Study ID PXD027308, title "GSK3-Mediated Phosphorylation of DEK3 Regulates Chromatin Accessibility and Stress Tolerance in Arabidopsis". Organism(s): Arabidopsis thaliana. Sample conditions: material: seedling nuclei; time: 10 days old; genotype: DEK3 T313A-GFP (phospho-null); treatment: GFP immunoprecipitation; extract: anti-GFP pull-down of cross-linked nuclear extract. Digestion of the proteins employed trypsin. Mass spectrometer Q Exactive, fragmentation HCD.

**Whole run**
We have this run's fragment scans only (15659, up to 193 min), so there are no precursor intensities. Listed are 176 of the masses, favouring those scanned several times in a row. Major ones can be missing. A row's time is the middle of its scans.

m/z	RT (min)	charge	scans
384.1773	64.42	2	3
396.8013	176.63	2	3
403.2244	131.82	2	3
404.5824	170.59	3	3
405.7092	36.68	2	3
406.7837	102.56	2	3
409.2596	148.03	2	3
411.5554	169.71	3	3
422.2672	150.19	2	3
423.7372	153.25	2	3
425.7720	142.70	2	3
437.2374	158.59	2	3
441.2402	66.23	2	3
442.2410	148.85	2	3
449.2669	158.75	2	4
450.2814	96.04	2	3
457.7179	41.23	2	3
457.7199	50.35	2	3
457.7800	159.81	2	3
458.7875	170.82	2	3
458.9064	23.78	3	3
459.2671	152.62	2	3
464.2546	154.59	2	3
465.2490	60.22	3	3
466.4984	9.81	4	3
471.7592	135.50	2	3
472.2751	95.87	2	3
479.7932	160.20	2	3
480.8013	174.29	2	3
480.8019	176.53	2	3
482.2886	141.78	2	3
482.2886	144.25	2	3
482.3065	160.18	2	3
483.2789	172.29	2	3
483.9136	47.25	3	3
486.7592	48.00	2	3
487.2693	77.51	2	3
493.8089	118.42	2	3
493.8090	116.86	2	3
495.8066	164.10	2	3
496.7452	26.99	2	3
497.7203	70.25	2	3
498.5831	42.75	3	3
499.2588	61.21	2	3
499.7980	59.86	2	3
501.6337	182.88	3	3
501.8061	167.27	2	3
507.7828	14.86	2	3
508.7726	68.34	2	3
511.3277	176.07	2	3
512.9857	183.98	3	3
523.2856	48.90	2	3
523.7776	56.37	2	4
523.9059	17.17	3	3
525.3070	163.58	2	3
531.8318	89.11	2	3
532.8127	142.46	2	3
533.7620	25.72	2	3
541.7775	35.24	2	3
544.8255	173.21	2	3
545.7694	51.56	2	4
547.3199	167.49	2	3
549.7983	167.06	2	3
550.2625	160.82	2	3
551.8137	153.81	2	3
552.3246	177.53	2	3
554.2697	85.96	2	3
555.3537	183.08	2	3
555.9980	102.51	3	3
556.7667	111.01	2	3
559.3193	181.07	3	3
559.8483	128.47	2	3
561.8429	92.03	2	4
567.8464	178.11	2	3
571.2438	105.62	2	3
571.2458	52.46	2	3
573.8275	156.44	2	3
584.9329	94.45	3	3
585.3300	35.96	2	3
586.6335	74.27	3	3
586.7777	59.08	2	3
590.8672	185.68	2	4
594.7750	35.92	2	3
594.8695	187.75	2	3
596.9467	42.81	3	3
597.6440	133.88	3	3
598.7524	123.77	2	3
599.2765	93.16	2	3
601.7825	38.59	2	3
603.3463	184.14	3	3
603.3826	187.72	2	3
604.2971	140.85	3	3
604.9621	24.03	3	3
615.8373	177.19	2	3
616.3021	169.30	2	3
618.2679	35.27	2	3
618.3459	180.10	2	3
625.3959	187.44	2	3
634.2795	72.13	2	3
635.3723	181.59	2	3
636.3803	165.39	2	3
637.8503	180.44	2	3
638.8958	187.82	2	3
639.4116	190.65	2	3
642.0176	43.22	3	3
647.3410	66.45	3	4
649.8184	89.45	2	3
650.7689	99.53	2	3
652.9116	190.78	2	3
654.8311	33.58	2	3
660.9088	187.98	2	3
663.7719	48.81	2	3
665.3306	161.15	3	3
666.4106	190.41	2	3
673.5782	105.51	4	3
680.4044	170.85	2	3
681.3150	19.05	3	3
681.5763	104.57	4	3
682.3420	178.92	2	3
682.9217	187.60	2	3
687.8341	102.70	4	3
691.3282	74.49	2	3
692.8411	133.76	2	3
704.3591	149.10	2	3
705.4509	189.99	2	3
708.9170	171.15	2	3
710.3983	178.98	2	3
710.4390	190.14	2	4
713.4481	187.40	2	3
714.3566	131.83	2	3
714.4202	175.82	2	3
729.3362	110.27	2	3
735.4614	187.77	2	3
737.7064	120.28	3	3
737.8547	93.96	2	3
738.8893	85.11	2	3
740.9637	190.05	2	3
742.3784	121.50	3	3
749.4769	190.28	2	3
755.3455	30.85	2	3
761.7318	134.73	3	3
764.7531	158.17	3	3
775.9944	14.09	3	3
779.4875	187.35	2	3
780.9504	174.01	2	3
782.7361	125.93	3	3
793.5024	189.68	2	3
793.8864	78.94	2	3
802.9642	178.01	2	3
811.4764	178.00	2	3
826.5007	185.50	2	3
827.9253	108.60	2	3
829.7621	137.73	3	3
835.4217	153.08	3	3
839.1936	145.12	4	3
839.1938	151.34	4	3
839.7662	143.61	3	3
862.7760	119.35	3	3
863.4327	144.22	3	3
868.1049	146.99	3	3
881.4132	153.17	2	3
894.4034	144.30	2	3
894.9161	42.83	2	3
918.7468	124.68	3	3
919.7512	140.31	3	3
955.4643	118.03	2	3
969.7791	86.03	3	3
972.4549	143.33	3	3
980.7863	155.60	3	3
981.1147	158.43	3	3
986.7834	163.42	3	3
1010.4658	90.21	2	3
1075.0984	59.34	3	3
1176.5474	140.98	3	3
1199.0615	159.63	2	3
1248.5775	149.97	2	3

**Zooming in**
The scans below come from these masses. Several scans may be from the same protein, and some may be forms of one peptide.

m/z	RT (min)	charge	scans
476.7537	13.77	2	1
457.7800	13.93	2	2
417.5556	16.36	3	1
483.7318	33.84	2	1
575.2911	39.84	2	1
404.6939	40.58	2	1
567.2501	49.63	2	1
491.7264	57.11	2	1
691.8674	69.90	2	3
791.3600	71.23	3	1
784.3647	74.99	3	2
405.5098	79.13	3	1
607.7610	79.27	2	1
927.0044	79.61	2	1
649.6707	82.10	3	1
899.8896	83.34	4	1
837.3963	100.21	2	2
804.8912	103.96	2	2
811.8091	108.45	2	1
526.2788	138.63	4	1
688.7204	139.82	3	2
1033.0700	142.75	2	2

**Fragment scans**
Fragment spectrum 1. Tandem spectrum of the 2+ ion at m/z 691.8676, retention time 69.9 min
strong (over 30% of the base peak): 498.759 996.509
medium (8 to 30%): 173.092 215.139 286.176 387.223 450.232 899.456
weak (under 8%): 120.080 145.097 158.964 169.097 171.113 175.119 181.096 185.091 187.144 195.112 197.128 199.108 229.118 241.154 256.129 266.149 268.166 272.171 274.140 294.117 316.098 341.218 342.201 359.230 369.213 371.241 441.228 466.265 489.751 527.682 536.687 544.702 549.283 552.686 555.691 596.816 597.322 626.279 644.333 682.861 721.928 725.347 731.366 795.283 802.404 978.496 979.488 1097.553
Peak annotations:
175.119  y1
272.171  y2
371.241  y3
644.333  y6
731.366  y7
802.404  y8
899.456  y9
450.232  y9²⁺
996.509  y10
498.759  y10²⁺
1097.553  y11
549.283  y11²⁺
173.092  b2
286.176  b3
387.223  b4
441.228  y9-H2O²⁺
978.496  y10-H2O
979.488  y10-NH3
489.751  y10-H2O²⁺
596.816  y12-H2O²⁺
268.166  b3-H2O
369.213  b4-H2O
466.265  b5-H2O
145.097  a2
359.230  a4
682.861  parent-H2O²⁺
169.097  int(PA)
171.113  int(TP-CO)
181.096  int(TP-H2O)
187.144  int(LT-CO)
195.112  int(PP)
197.128  int(VP)
199.108  int(TP)
215.139  int(LT)
229.118  int(EV)
256.129  int(PAS)
266.149  int(PPA)
597.322  y12-H2O²⁺ M+1
Candidate peptides: {"TALTPPASGSEVPR": 0.99}

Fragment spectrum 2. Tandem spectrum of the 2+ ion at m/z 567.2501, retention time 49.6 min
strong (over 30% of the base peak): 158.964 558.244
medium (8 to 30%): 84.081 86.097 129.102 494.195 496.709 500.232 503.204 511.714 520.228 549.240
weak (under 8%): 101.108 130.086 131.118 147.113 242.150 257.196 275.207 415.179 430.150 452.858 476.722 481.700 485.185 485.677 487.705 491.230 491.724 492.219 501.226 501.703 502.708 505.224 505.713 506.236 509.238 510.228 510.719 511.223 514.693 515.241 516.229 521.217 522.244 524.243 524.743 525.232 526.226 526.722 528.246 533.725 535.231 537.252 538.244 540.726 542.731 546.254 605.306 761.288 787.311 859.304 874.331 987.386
Peak annotations: none made
Candidate peptides: no confident match

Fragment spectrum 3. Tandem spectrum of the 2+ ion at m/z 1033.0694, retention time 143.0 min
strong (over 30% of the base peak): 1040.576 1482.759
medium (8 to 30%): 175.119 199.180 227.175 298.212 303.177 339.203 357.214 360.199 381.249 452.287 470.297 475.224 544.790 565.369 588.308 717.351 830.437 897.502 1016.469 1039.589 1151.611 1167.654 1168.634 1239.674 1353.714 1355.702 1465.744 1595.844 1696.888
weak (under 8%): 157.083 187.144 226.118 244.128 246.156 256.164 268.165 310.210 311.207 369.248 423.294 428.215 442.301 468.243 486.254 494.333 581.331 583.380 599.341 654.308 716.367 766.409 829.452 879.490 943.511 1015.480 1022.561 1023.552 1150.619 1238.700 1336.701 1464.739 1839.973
Peak annotations:
175.119  y1
246.156  y2
360.199  y3
475.224  y4
588.308  y5
717.351  y6
830.437  y7
943.511  y8
1040.576  y9
1168.634  y10
1239.674  y11
1353.714  y12
1482.759  y13
1595.844  y14
1696.888  y15
227.175  b2
298.212  b3
369.248  b4
470.297  b5
583.380  b6
897.502  b9
1022.561  y9-H2O
1023.552  y9-NH3
1150.619  y10-H2O
1151.611  y10-NH3
1336.701  y12-NH3
1464.739  y13-H2O
1465.744  y13-NH3
452.287  b5-H2O
565.369  b6-H2O
879.490  b9-H2O
199.180  a2
442.301  a5
226.118  int(QP)
244.128  int(AAT)
256.164  int(IAA)
339.203  int(QPI)
357.214  int(IAAT)
428.215  int(IENA)
Candidate peptides: {"IIAATIENAQPILQ(+0.98)IDNAR": 0.95}

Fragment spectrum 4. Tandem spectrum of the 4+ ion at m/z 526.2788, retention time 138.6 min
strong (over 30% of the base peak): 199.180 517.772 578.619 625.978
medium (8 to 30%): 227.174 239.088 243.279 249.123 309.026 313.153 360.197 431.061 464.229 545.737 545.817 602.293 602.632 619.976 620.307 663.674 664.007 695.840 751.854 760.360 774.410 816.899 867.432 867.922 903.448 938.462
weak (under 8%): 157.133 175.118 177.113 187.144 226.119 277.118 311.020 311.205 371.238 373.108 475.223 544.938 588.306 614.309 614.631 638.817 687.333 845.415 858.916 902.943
Peak annotations: none made
Candidate peptides: none found

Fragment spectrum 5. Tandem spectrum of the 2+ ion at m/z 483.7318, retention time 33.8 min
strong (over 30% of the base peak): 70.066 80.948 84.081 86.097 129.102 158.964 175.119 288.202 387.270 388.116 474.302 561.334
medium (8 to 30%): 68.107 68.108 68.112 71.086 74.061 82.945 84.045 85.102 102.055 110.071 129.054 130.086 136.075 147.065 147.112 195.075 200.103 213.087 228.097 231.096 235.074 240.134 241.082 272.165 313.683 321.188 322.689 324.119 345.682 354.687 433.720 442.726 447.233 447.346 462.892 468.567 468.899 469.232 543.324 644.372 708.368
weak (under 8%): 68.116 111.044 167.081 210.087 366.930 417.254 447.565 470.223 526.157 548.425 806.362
Peak annotations:
175.119  y1
288.202  y2
387.270  y3
474.302  y4
561.334  y5
708.368  y6
354.687  y6²⁺
543.324  y5-H2O
272.165  y5-H2O²⁺
644.372  y6-CH4SO
322.689  y6-CH4SO²⁺
345.682  y6-H2O²⁺
241.082  b2-H2O
388.116  b3-H2O
102.055  a1
231.096  a2
84.045  imm E-H2O
86.097  imm L/I
Candidate peptides: {"EEM(+15.99)SSVLR": 0.99}

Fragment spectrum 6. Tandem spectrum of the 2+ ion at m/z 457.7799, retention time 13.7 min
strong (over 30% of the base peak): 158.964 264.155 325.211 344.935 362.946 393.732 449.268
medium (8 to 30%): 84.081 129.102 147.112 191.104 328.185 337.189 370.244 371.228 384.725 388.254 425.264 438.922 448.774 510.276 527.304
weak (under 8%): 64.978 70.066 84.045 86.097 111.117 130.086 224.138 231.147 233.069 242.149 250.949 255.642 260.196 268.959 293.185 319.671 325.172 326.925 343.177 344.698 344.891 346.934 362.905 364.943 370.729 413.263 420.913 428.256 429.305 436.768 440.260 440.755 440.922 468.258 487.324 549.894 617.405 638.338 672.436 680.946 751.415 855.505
Peak annotations:
147.112  y1
260.196  y2
388.254  y3
527.304  b4
264.155  b4²⁺
328.185  b5²⁺
384.725  b6²⁺
129.102  y1-H2O
130.086  y1-NH3
370.244  y3-H2O
371.228  y3-NH3
510.276  b4-NH3
255.642  b4-NH3²⁺
638.338  b5-NH3
319.671  b5-NH3²⁺
751.415  b6-NH3
448.774  parent-H2O²⁺
449.268  parent-NH3²⁺
84.045  imm Q-NH3
84.081  imm K-NH3
86.097  imm L/I
Candidate peptides: {"RRVDQLK": 0.85}

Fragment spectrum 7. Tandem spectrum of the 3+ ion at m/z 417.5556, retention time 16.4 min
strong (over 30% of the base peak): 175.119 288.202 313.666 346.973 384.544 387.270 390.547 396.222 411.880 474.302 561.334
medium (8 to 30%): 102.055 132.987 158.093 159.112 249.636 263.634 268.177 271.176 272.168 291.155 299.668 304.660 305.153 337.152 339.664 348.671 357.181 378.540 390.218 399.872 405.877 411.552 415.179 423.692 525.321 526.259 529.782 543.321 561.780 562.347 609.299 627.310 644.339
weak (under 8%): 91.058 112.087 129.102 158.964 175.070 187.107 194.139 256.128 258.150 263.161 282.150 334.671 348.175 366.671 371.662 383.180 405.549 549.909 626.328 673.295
Compared with scan 5, the neutral mass is about 284.20 Da heavier. The peaks in common include that scan's y1, y2, y3, y4 and y5.
Peak annotations:
175.119  y1
288.202  y2
387.270  y3
194.139  y3²⁺
474.302  y4
561.334  y5
561.780  y9²⁺
158.093  y1-NH3
271.176  y2-NH3
543.321  y5-H2O
272.168  y5-H2O²⁺
529.782  y9-CH4SO²⁺
268.177  b2-NH3
526.259  b4-NH3
263.634  b4-NH3²⁺
626.328  b5-CH4SO
673.295  b5-NH3
337.152  b5-NH3²⁺
423.692  b7-H2O²⁺
396.222  parent-CH4SO³⁺
411.552  parent-H2O³⁺
411.880  parent-NH3³⁺
159.112  int(SV-CO)
175.070  int(SS)
187.107  int(SV)
102.055  imm E
112.087  imm R-NH3
Candidate peptides: {"KREEM(+15.99)SSVLR": 0.99}

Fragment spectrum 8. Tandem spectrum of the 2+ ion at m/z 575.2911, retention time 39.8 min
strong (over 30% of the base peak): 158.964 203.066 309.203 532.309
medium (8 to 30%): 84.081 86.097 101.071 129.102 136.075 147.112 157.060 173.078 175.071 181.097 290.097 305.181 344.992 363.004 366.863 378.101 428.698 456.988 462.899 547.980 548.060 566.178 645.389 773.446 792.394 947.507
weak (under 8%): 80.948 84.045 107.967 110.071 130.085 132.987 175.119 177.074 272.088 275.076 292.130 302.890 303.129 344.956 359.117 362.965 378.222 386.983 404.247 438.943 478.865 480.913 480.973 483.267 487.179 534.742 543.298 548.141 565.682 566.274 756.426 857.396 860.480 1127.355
Peak annotations:
147.112  y1
305.181  y3
404.247  y4
532.309  y6
645.389  y7
773.446  y8
860.480  y9
947.507  y10
203.066  b2
290.097  b3
129.102  y1-H2O
130.085  y1-NH3
756.426  y8-NH3
378.222  y8-H2O²⁺
272.088  b3-H2O
359.117  b4-H2O
487.179  b5-H2O
175.071  a2
303.129  int(SSQ)
84.045  imm Q-NH3
84.081  imm K-NH3
86.097  imm L/I
101.071  imm Q
Candidate peptides: {"SDSSQIGAVSAK": 0.99}

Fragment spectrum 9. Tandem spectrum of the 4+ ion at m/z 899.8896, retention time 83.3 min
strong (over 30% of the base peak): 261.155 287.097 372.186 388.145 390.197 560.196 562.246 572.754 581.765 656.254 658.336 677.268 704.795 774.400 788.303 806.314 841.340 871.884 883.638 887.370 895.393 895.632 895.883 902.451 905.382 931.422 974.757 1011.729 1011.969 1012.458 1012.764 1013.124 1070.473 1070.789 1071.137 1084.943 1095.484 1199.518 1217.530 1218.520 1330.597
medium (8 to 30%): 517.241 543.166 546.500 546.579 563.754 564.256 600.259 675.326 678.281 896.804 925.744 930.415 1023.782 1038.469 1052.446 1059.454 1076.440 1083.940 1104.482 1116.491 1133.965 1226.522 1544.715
Peak annotations: none made
Candidate peptides: unknown

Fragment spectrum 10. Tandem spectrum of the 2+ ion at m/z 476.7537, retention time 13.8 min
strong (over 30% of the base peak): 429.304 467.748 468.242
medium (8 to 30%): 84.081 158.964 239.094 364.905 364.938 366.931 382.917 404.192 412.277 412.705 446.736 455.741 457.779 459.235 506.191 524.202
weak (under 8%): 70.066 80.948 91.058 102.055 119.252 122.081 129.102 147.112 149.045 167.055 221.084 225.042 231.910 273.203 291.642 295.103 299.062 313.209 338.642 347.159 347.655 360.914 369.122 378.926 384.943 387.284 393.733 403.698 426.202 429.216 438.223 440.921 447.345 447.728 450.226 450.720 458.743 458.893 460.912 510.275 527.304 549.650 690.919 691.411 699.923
Peak annotations: none made
Candidate peptides: no confident match

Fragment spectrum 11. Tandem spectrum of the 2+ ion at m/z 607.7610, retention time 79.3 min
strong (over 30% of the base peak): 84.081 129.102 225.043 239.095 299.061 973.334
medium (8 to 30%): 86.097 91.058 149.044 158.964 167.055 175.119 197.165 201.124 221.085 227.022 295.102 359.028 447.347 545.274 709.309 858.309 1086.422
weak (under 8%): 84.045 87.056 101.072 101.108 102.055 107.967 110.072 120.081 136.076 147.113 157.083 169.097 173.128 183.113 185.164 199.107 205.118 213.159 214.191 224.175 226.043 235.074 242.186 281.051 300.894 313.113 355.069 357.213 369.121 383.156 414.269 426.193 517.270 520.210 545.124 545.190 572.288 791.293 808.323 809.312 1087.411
Peak annotations:
175.119  y1
709.309  y7
858.309  y8
973.334  y9
1086.422  y10
242.186  b2
357.213  b3
224.175  b2-H2O
101.108  a1
214.191  a2
84.081  imm K-NH3
86.097  imm L/I
Candidate peptides: {"KIDC[+45.9877]GSAC[+45.9877]VAR": 0.90}

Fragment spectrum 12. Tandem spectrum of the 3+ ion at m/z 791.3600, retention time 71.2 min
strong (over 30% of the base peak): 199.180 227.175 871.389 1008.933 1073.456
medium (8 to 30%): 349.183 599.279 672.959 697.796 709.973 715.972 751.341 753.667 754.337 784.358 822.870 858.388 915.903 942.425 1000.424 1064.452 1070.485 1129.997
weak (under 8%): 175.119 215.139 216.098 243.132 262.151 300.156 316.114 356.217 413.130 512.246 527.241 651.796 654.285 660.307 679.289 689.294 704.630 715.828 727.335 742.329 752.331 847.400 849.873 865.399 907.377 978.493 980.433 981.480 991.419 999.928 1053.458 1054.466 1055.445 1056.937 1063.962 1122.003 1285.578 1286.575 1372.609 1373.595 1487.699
Peak annotations: none made
Candidate peptides: not identified

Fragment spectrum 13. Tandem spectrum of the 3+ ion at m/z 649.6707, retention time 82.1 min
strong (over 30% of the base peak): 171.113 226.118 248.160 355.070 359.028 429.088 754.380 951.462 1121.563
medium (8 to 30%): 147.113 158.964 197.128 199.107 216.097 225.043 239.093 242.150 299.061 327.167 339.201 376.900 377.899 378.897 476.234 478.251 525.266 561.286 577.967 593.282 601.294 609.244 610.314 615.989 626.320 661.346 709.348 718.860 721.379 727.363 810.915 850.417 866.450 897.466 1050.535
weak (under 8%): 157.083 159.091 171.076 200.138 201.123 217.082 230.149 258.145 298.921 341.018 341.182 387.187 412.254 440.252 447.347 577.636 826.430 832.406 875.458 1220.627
Peak annotations:
147.113  y1
248.160  y2
478.251  y4
593.282  y5
721.379  y6
850.417  y7
951.462  y8
476.234  y8²⁺
1050.535  y9
1121.563  y10
561.286  y10²⁺
1220.627  y11
661.346  y12²⁺
718.860  y13²⁺
754.380  y14²⁺
810.915  y15²⁺
615.989  y17³⁺
199.107  b2
327.167  b3
440.252  b4
626.320  b6
727.363  b7
826.430  b8
897.466  b9
230.149  y2-H2O
832.406  y7-H2O
709.348  b7-H2O
171.113  a2
412.254  a4
201.123  int(TV)
217.082  int(DT)
226.118  int(PQ)
242.150  int(QL)
258.145  int(EK)
339.201  int(PQL)
387.187  int(ADTV)
525.266  int(PQLAD)
Candidate peptides: {"TPQLADTVAVTEKDTETK": 0.99}

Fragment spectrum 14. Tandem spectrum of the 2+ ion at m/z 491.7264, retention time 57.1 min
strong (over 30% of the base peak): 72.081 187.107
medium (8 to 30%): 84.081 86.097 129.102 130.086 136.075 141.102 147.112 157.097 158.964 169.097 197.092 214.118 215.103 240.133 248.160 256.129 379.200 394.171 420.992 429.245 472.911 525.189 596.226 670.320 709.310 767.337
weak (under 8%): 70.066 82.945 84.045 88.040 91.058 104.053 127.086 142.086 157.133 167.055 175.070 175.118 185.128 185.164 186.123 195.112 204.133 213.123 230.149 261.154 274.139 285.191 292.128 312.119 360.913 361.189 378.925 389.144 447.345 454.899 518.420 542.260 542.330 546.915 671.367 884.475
Peak annotations:
175.118  y1
525.189  y5
596.226  y6
709.310  y7
175.070  b2
274.139  b3
256.129  b3-H2O
72.081  imm V
86.097  imm L/I
Candidate peptides: {"SSVLAGGSC[+45.9877]R": 0.70}

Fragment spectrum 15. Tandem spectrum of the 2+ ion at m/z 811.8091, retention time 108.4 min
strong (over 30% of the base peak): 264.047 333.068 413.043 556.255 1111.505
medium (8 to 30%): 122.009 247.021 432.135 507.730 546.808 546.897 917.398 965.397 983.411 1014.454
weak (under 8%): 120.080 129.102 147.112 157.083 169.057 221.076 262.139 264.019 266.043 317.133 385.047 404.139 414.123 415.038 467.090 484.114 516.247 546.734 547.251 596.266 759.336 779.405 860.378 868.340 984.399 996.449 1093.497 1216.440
Peak annotations:
147.112  y1
262.139  y2
596.266  y5
759.336  y6
860.378  y7
917.398  y8
1014.454  y9
507.730  y9²⁺
1111.505  y10
556.255  y10²⁺
264.047  b2
413.043  b3
129.102  y1-H2O
996.449  y9-H2O
1093.497  y10-H2O
547.251  y10-H2O²⁺
247.021  b2-NH3
122.009  a1
385.047  a3
516.247  int(PPGTY)
Candidate peptides: {"C[+45.9877]NC[+45.9877]VPPGTYGNYDK": 0.90}

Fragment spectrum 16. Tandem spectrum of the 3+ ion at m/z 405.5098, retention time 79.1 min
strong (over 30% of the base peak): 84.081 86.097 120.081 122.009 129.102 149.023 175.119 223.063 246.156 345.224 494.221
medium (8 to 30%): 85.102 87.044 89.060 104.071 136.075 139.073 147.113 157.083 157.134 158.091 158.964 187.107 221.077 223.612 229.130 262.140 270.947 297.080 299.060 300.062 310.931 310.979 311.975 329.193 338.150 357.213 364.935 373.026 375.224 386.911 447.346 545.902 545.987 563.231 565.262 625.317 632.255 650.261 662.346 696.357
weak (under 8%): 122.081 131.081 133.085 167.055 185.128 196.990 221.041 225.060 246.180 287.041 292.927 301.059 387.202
Peak annotations:
175.119  y1
246.156  y2
345.224  y3
494.221  y4
565.262  y5
357.213  b3
563.231  b5
650.261  b6
158.091  y1-NH3
229.130  y2-NH3
632.255  b6-H2O
84.081  imm K-NH3
86.097  imm L/I
Candidate peptides: {"KIDC[+45.9877]GSAC[+45.9877]VAR": 0.90}

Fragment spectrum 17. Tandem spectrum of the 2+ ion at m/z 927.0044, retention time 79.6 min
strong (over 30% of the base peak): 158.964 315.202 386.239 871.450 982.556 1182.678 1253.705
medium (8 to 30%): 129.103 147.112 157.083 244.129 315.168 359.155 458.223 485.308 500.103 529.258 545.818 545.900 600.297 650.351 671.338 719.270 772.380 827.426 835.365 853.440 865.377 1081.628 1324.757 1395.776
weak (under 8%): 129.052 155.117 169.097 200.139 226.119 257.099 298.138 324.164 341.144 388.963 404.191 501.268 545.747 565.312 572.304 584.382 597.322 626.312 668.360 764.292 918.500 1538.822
Peak annotations:
147.112  y1
315.202  y3
386.239  y4
485.308  y5
584.382  y6
982.556  y10
1081.628  y11
1182.678  y12
1253.705  y13
1324.757  y14
1395.776  y15
244.129  b2
359.155  b3
458.223  b4
529.258  b5
600.297  b6
671.338  b7
772.380  b8
871.450  b9
129.103  y1-H2O
200.139  y2-H2O
226.119  b2-H2O
341.144  b3-H2O
853.440  b9-H2O
626.312  b13-H2O²⁺
501.268  a5
572.304  a6
918.500  parent-NH3²⁺
169.097  int(PA)
298.138  int(PAE)
315.168  int(AAAT)
597.322  int(PAETVV)
Candidate peptides: {"KDDVAAATVPAETVVAPAK": 0.99}

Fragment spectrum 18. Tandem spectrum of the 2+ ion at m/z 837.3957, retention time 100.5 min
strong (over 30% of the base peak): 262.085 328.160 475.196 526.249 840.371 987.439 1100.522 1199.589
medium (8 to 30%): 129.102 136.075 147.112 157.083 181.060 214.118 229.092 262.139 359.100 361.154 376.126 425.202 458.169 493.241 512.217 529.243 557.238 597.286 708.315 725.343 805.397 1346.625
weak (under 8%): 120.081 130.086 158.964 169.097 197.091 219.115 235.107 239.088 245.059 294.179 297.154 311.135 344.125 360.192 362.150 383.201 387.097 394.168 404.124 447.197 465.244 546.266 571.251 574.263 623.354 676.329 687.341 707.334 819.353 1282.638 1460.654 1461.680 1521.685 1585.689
Peak annotations:
147.112  y1
262.139  y2
425.202  y3
526.249  y4
597.286  y5
725.343  y6
840.371  y7
987.439  y8
1100.522  y9
1199.589  y10
1346.625  y11
1460.654  y12
214.118  b2
328.160  b3
475.196  b4
574.263  b5
687.341  b6
129.102  y1-H2O
130.086  y1-NH3
707.334  y6-H2O
708.315  y6-NH3
197.091  b2-NH3
311.135  b3-NH3
458.169  b4-NH3
557.238  b5-NH3
447.197  a4
546.266  a5
805.397  parent-CH4SO²⁺
229.092  int(NN)
262.085  int(NM(+15.99))
360.192  int(M(+15.99)VL)
361.154  int(NM(+15.99)V)
376.126  int(NNM(+15.99))
120.081  imm F
136.075  imm Y
Candidate peptides: {"VNNM(+15.99)VLFDQATYDK": 0.99}

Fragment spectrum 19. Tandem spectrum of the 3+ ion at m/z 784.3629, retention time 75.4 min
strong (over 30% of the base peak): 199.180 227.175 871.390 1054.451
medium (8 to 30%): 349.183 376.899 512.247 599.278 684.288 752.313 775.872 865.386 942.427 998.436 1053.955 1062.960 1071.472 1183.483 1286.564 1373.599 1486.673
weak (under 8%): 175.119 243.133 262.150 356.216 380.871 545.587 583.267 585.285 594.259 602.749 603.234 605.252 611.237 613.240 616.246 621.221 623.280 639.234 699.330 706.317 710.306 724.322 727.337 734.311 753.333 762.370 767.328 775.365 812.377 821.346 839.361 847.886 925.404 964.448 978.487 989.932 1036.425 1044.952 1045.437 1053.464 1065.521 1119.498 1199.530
Peak annotations:
175.119  y1
262.150  y2
349.183  y3
512.247  y4
599.278  y5
727.337  y6
871.390  y8
942.427  y9
1071.472  y10
1199.530  y11
1286.564  y12
1373.599  y13
1486.673  y14
812.377  y15²⁺
847.886  y16²⁺
998.436  y19²⁺
1062.960  y20²⁺
1119.498  y21²⁺
227.175  b2
356.216  b3
978.487  b9
1065.521  b10
710.306  y6-NH3
767.328  y7-NH3
925.404  y9-NH3
1053.464  y10-H2O
1054.451  y10-NH3
989.932  y19-NH3²⁺
1053.955  y20-H2O²⁺
775.365  b15-H2O²⁺
199.180  a2
243.133  int(LE)
775.872  b15-H2O²⁺ M+1
Candidate peptides: {"LLEGEDAHLSSQQ(+0.98)ASGQSYSSR": 0.95}

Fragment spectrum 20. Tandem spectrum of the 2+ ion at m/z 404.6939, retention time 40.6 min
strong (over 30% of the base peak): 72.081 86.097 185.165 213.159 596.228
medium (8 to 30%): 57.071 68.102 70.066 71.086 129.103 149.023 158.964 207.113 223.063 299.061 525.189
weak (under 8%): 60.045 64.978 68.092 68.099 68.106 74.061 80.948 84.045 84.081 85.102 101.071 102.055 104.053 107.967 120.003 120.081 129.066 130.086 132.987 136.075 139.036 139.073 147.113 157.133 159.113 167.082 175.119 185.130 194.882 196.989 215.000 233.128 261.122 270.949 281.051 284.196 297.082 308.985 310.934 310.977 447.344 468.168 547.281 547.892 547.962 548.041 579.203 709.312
Peak annotations:
175.119  y1
468.168  y4
525.189  y5
596.228  y6
709.312  y7
213.159  b2
284.196  b3
579.203  y6-NH3
185.165  a2
101.071  int(AG-CO)
129.066  int(AG)
157.133  int(LA-CO)
185.130  int(LA)
60.045  imm S
72.081  imm V
86.097  imm L/I
Candidate peptides: {"VLAGGSC[+45.9877]R": 0.70}

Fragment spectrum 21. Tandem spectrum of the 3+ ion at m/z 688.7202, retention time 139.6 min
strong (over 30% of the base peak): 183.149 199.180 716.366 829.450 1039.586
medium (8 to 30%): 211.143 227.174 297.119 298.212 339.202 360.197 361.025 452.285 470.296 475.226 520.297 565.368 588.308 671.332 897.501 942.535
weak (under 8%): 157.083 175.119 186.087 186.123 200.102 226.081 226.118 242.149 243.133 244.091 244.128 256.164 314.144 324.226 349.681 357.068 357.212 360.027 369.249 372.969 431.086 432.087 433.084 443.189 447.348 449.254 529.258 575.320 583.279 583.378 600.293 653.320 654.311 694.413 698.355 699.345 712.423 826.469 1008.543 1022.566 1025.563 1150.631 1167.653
Against scan 3, the neutral mass is about 0.99 Da lighter. Shared peaks include scan 3's b4, b5, b6, b9, y1, y3, y4 and y5. Moved by the same mass: scan 3's y6 to 716.366, y7 to 829.450, y8 to 942.535, y9 to 1039.586, y10 to 1167.653.
Peak annotations:
175.119  y1
360.197  y3
475.226  y4
588.308  y5
716.366  y6
829.450  y7
942.535  y8
1039.586  y9
520.297  y9²⁺
1167.653  y10
227.174  b2
298.212  b3
369.249  b4
470.296  b5
583.378  b6
712.423  b7
826.469  b8
897.501  b9
1025.563  b10
698.355  y6-H2O
699.345  y6-NH3
349.681  y6-H2O²⁺
1022.566  y9-NH3
575.320  y10-H2O²⁺
452.285  b5-H2O
565.368  b6-H2O
694.413  b7-H2O
199.180  a2
183.149  int(PI-CO)
186.087  int(NA)
200.102  int(AQ)
211.143  int(PI)
226.081  int(EN-H2O)
226.118  int(QP)
242.149  int(LQ)
243.133  int(IE)
244.091  int(EN)
244.128  int(AAT)
256.164  int(IAA)
314.144  int(NAQ)
324.226  int(PIL)
339.202  int(QPI)
357.212  int(IAAT)
443.189  int(ENAQ)
Candidate peptides: {"IIAATIENAQPILQIDNAR": 0.99}

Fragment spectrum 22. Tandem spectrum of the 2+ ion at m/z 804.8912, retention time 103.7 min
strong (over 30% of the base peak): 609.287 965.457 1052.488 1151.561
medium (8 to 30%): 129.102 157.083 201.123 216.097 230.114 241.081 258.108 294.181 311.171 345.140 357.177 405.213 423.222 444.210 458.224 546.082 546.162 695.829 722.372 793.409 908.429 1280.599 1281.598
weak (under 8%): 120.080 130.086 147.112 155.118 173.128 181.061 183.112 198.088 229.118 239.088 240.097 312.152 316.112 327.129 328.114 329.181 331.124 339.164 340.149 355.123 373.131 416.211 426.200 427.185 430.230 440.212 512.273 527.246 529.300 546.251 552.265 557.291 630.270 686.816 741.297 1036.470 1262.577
Peak annotations:
147.112  y1
294.181  y2
423.222  y3
552.265  y4
609.287  y5
722.372  y6
793.409  y7
908.429  y8
965.457  y9
1052.488  y10
1151.561  y11
1280.599  y12
201.123  b2
329.181  b3
458.224  b4
557.291  b5
129.102  y1-H2O
130.086  y1-NH3
405.213  y3-H2O
1262.577  y12-H2O
695.829  y13-H2O²⁺
183.112  b2-H2O
311.171  b3-H2O
312.152  b3-NH3
440.212  b4-H2O
173.128  a2
430.230  a4
529.300  a5
198.088  int(SQ-H2O)
216.097  int(SQ)
229.118  int(EV)
230.114  int(QE-CO)
240.097  int(QE-H2O)
258.108  int(QE)
316.112  int(GEE)
327.129  int(SQE-H2O)
331.124  int(SGDA)
339.164  int(QEV-H2O)
345.140  int(SQE)
357.177  int(QEV)
444.210  int(SQEV)
120.080  imm F
1281.598  y12 M+1
Candidate peptides: {"ISQEVSGDALGEEFK": 0.50, "LSQEVSGDALGEEFK": 0.50}
The sequence fits with Ile and with Leu.

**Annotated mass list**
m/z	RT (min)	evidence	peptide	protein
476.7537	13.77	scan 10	unlabelled	-
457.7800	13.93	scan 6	RRVDQLK	-
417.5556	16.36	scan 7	KREEM(+15.99)SSVLR	RPL36C (or a close relative)
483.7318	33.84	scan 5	EEM(+15.99)SSVLR	RPL36C (or a close relative)
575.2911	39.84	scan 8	SDSSQIGAVSAK	At1g48610
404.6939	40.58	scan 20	VLAGGSC[+45.9877]R (uncertain)	-
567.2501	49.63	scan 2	unlabelled	-
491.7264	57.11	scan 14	SSVLAGGSC[+45.9877]R (uncertain)	-
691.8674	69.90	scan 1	TALTPPASGSEVPR	At1g48610
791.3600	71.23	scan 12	unlabelled	-
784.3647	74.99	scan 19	LLEGEDAHLSSQQ(+0.98)ASGQSYSSR	-
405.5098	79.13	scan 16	KIDC[+45.9877]GSAC[+45.9877]VAR	GASA1
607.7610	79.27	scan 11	KIDC[+45.9877]GSAC[+45.9877]VAR	GASA1
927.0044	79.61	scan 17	KDDVAAATVPAETVVAPAK	At1g48610
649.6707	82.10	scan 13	TPQLADTVAVTEKDTETK	DEK1
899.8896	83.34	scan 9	unlabelled	-
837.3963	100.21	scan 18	VNNM(+15.99)VLFDQATYDK	RPS25D (or a close relative)
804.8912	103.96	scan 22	ISQEVSGDALGEEFK (I or L uncertain)	RPS6B (or a close relative)
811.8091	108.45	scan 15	C[+45.9877]NC[+45.9877]VPPGTYGNYDK	GASA1
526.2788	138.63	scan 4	unlabelled	-
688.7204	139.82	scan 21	IIAATIENAQPILQIDNAR	-
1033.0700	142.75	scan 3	IIAATIENAQPILQ(+0.98)IDNAR	-

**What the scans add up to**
- Scans 1, 8 and 17: 3 peptides of Putative DNA-binding protein At1g48610 (At1g48610, Q94AD1). These scans cover residues 4-17, 56-67 and 125-143 of its 212 residues.
- Scans 5 and 7: 2 peptides of Large ribosomal subunit protein eL36x (RPL36C, Q9LZ57). These scans cover residues 85-94 of its 108 residues. Each could also come from a close relative.
- Scans 11, 15 and 16: 2 peptides of Gibberellin-regulated protein 1 (GASA1, P46689). These scans cover residues 37-47 and 68-81 of its 98 residues.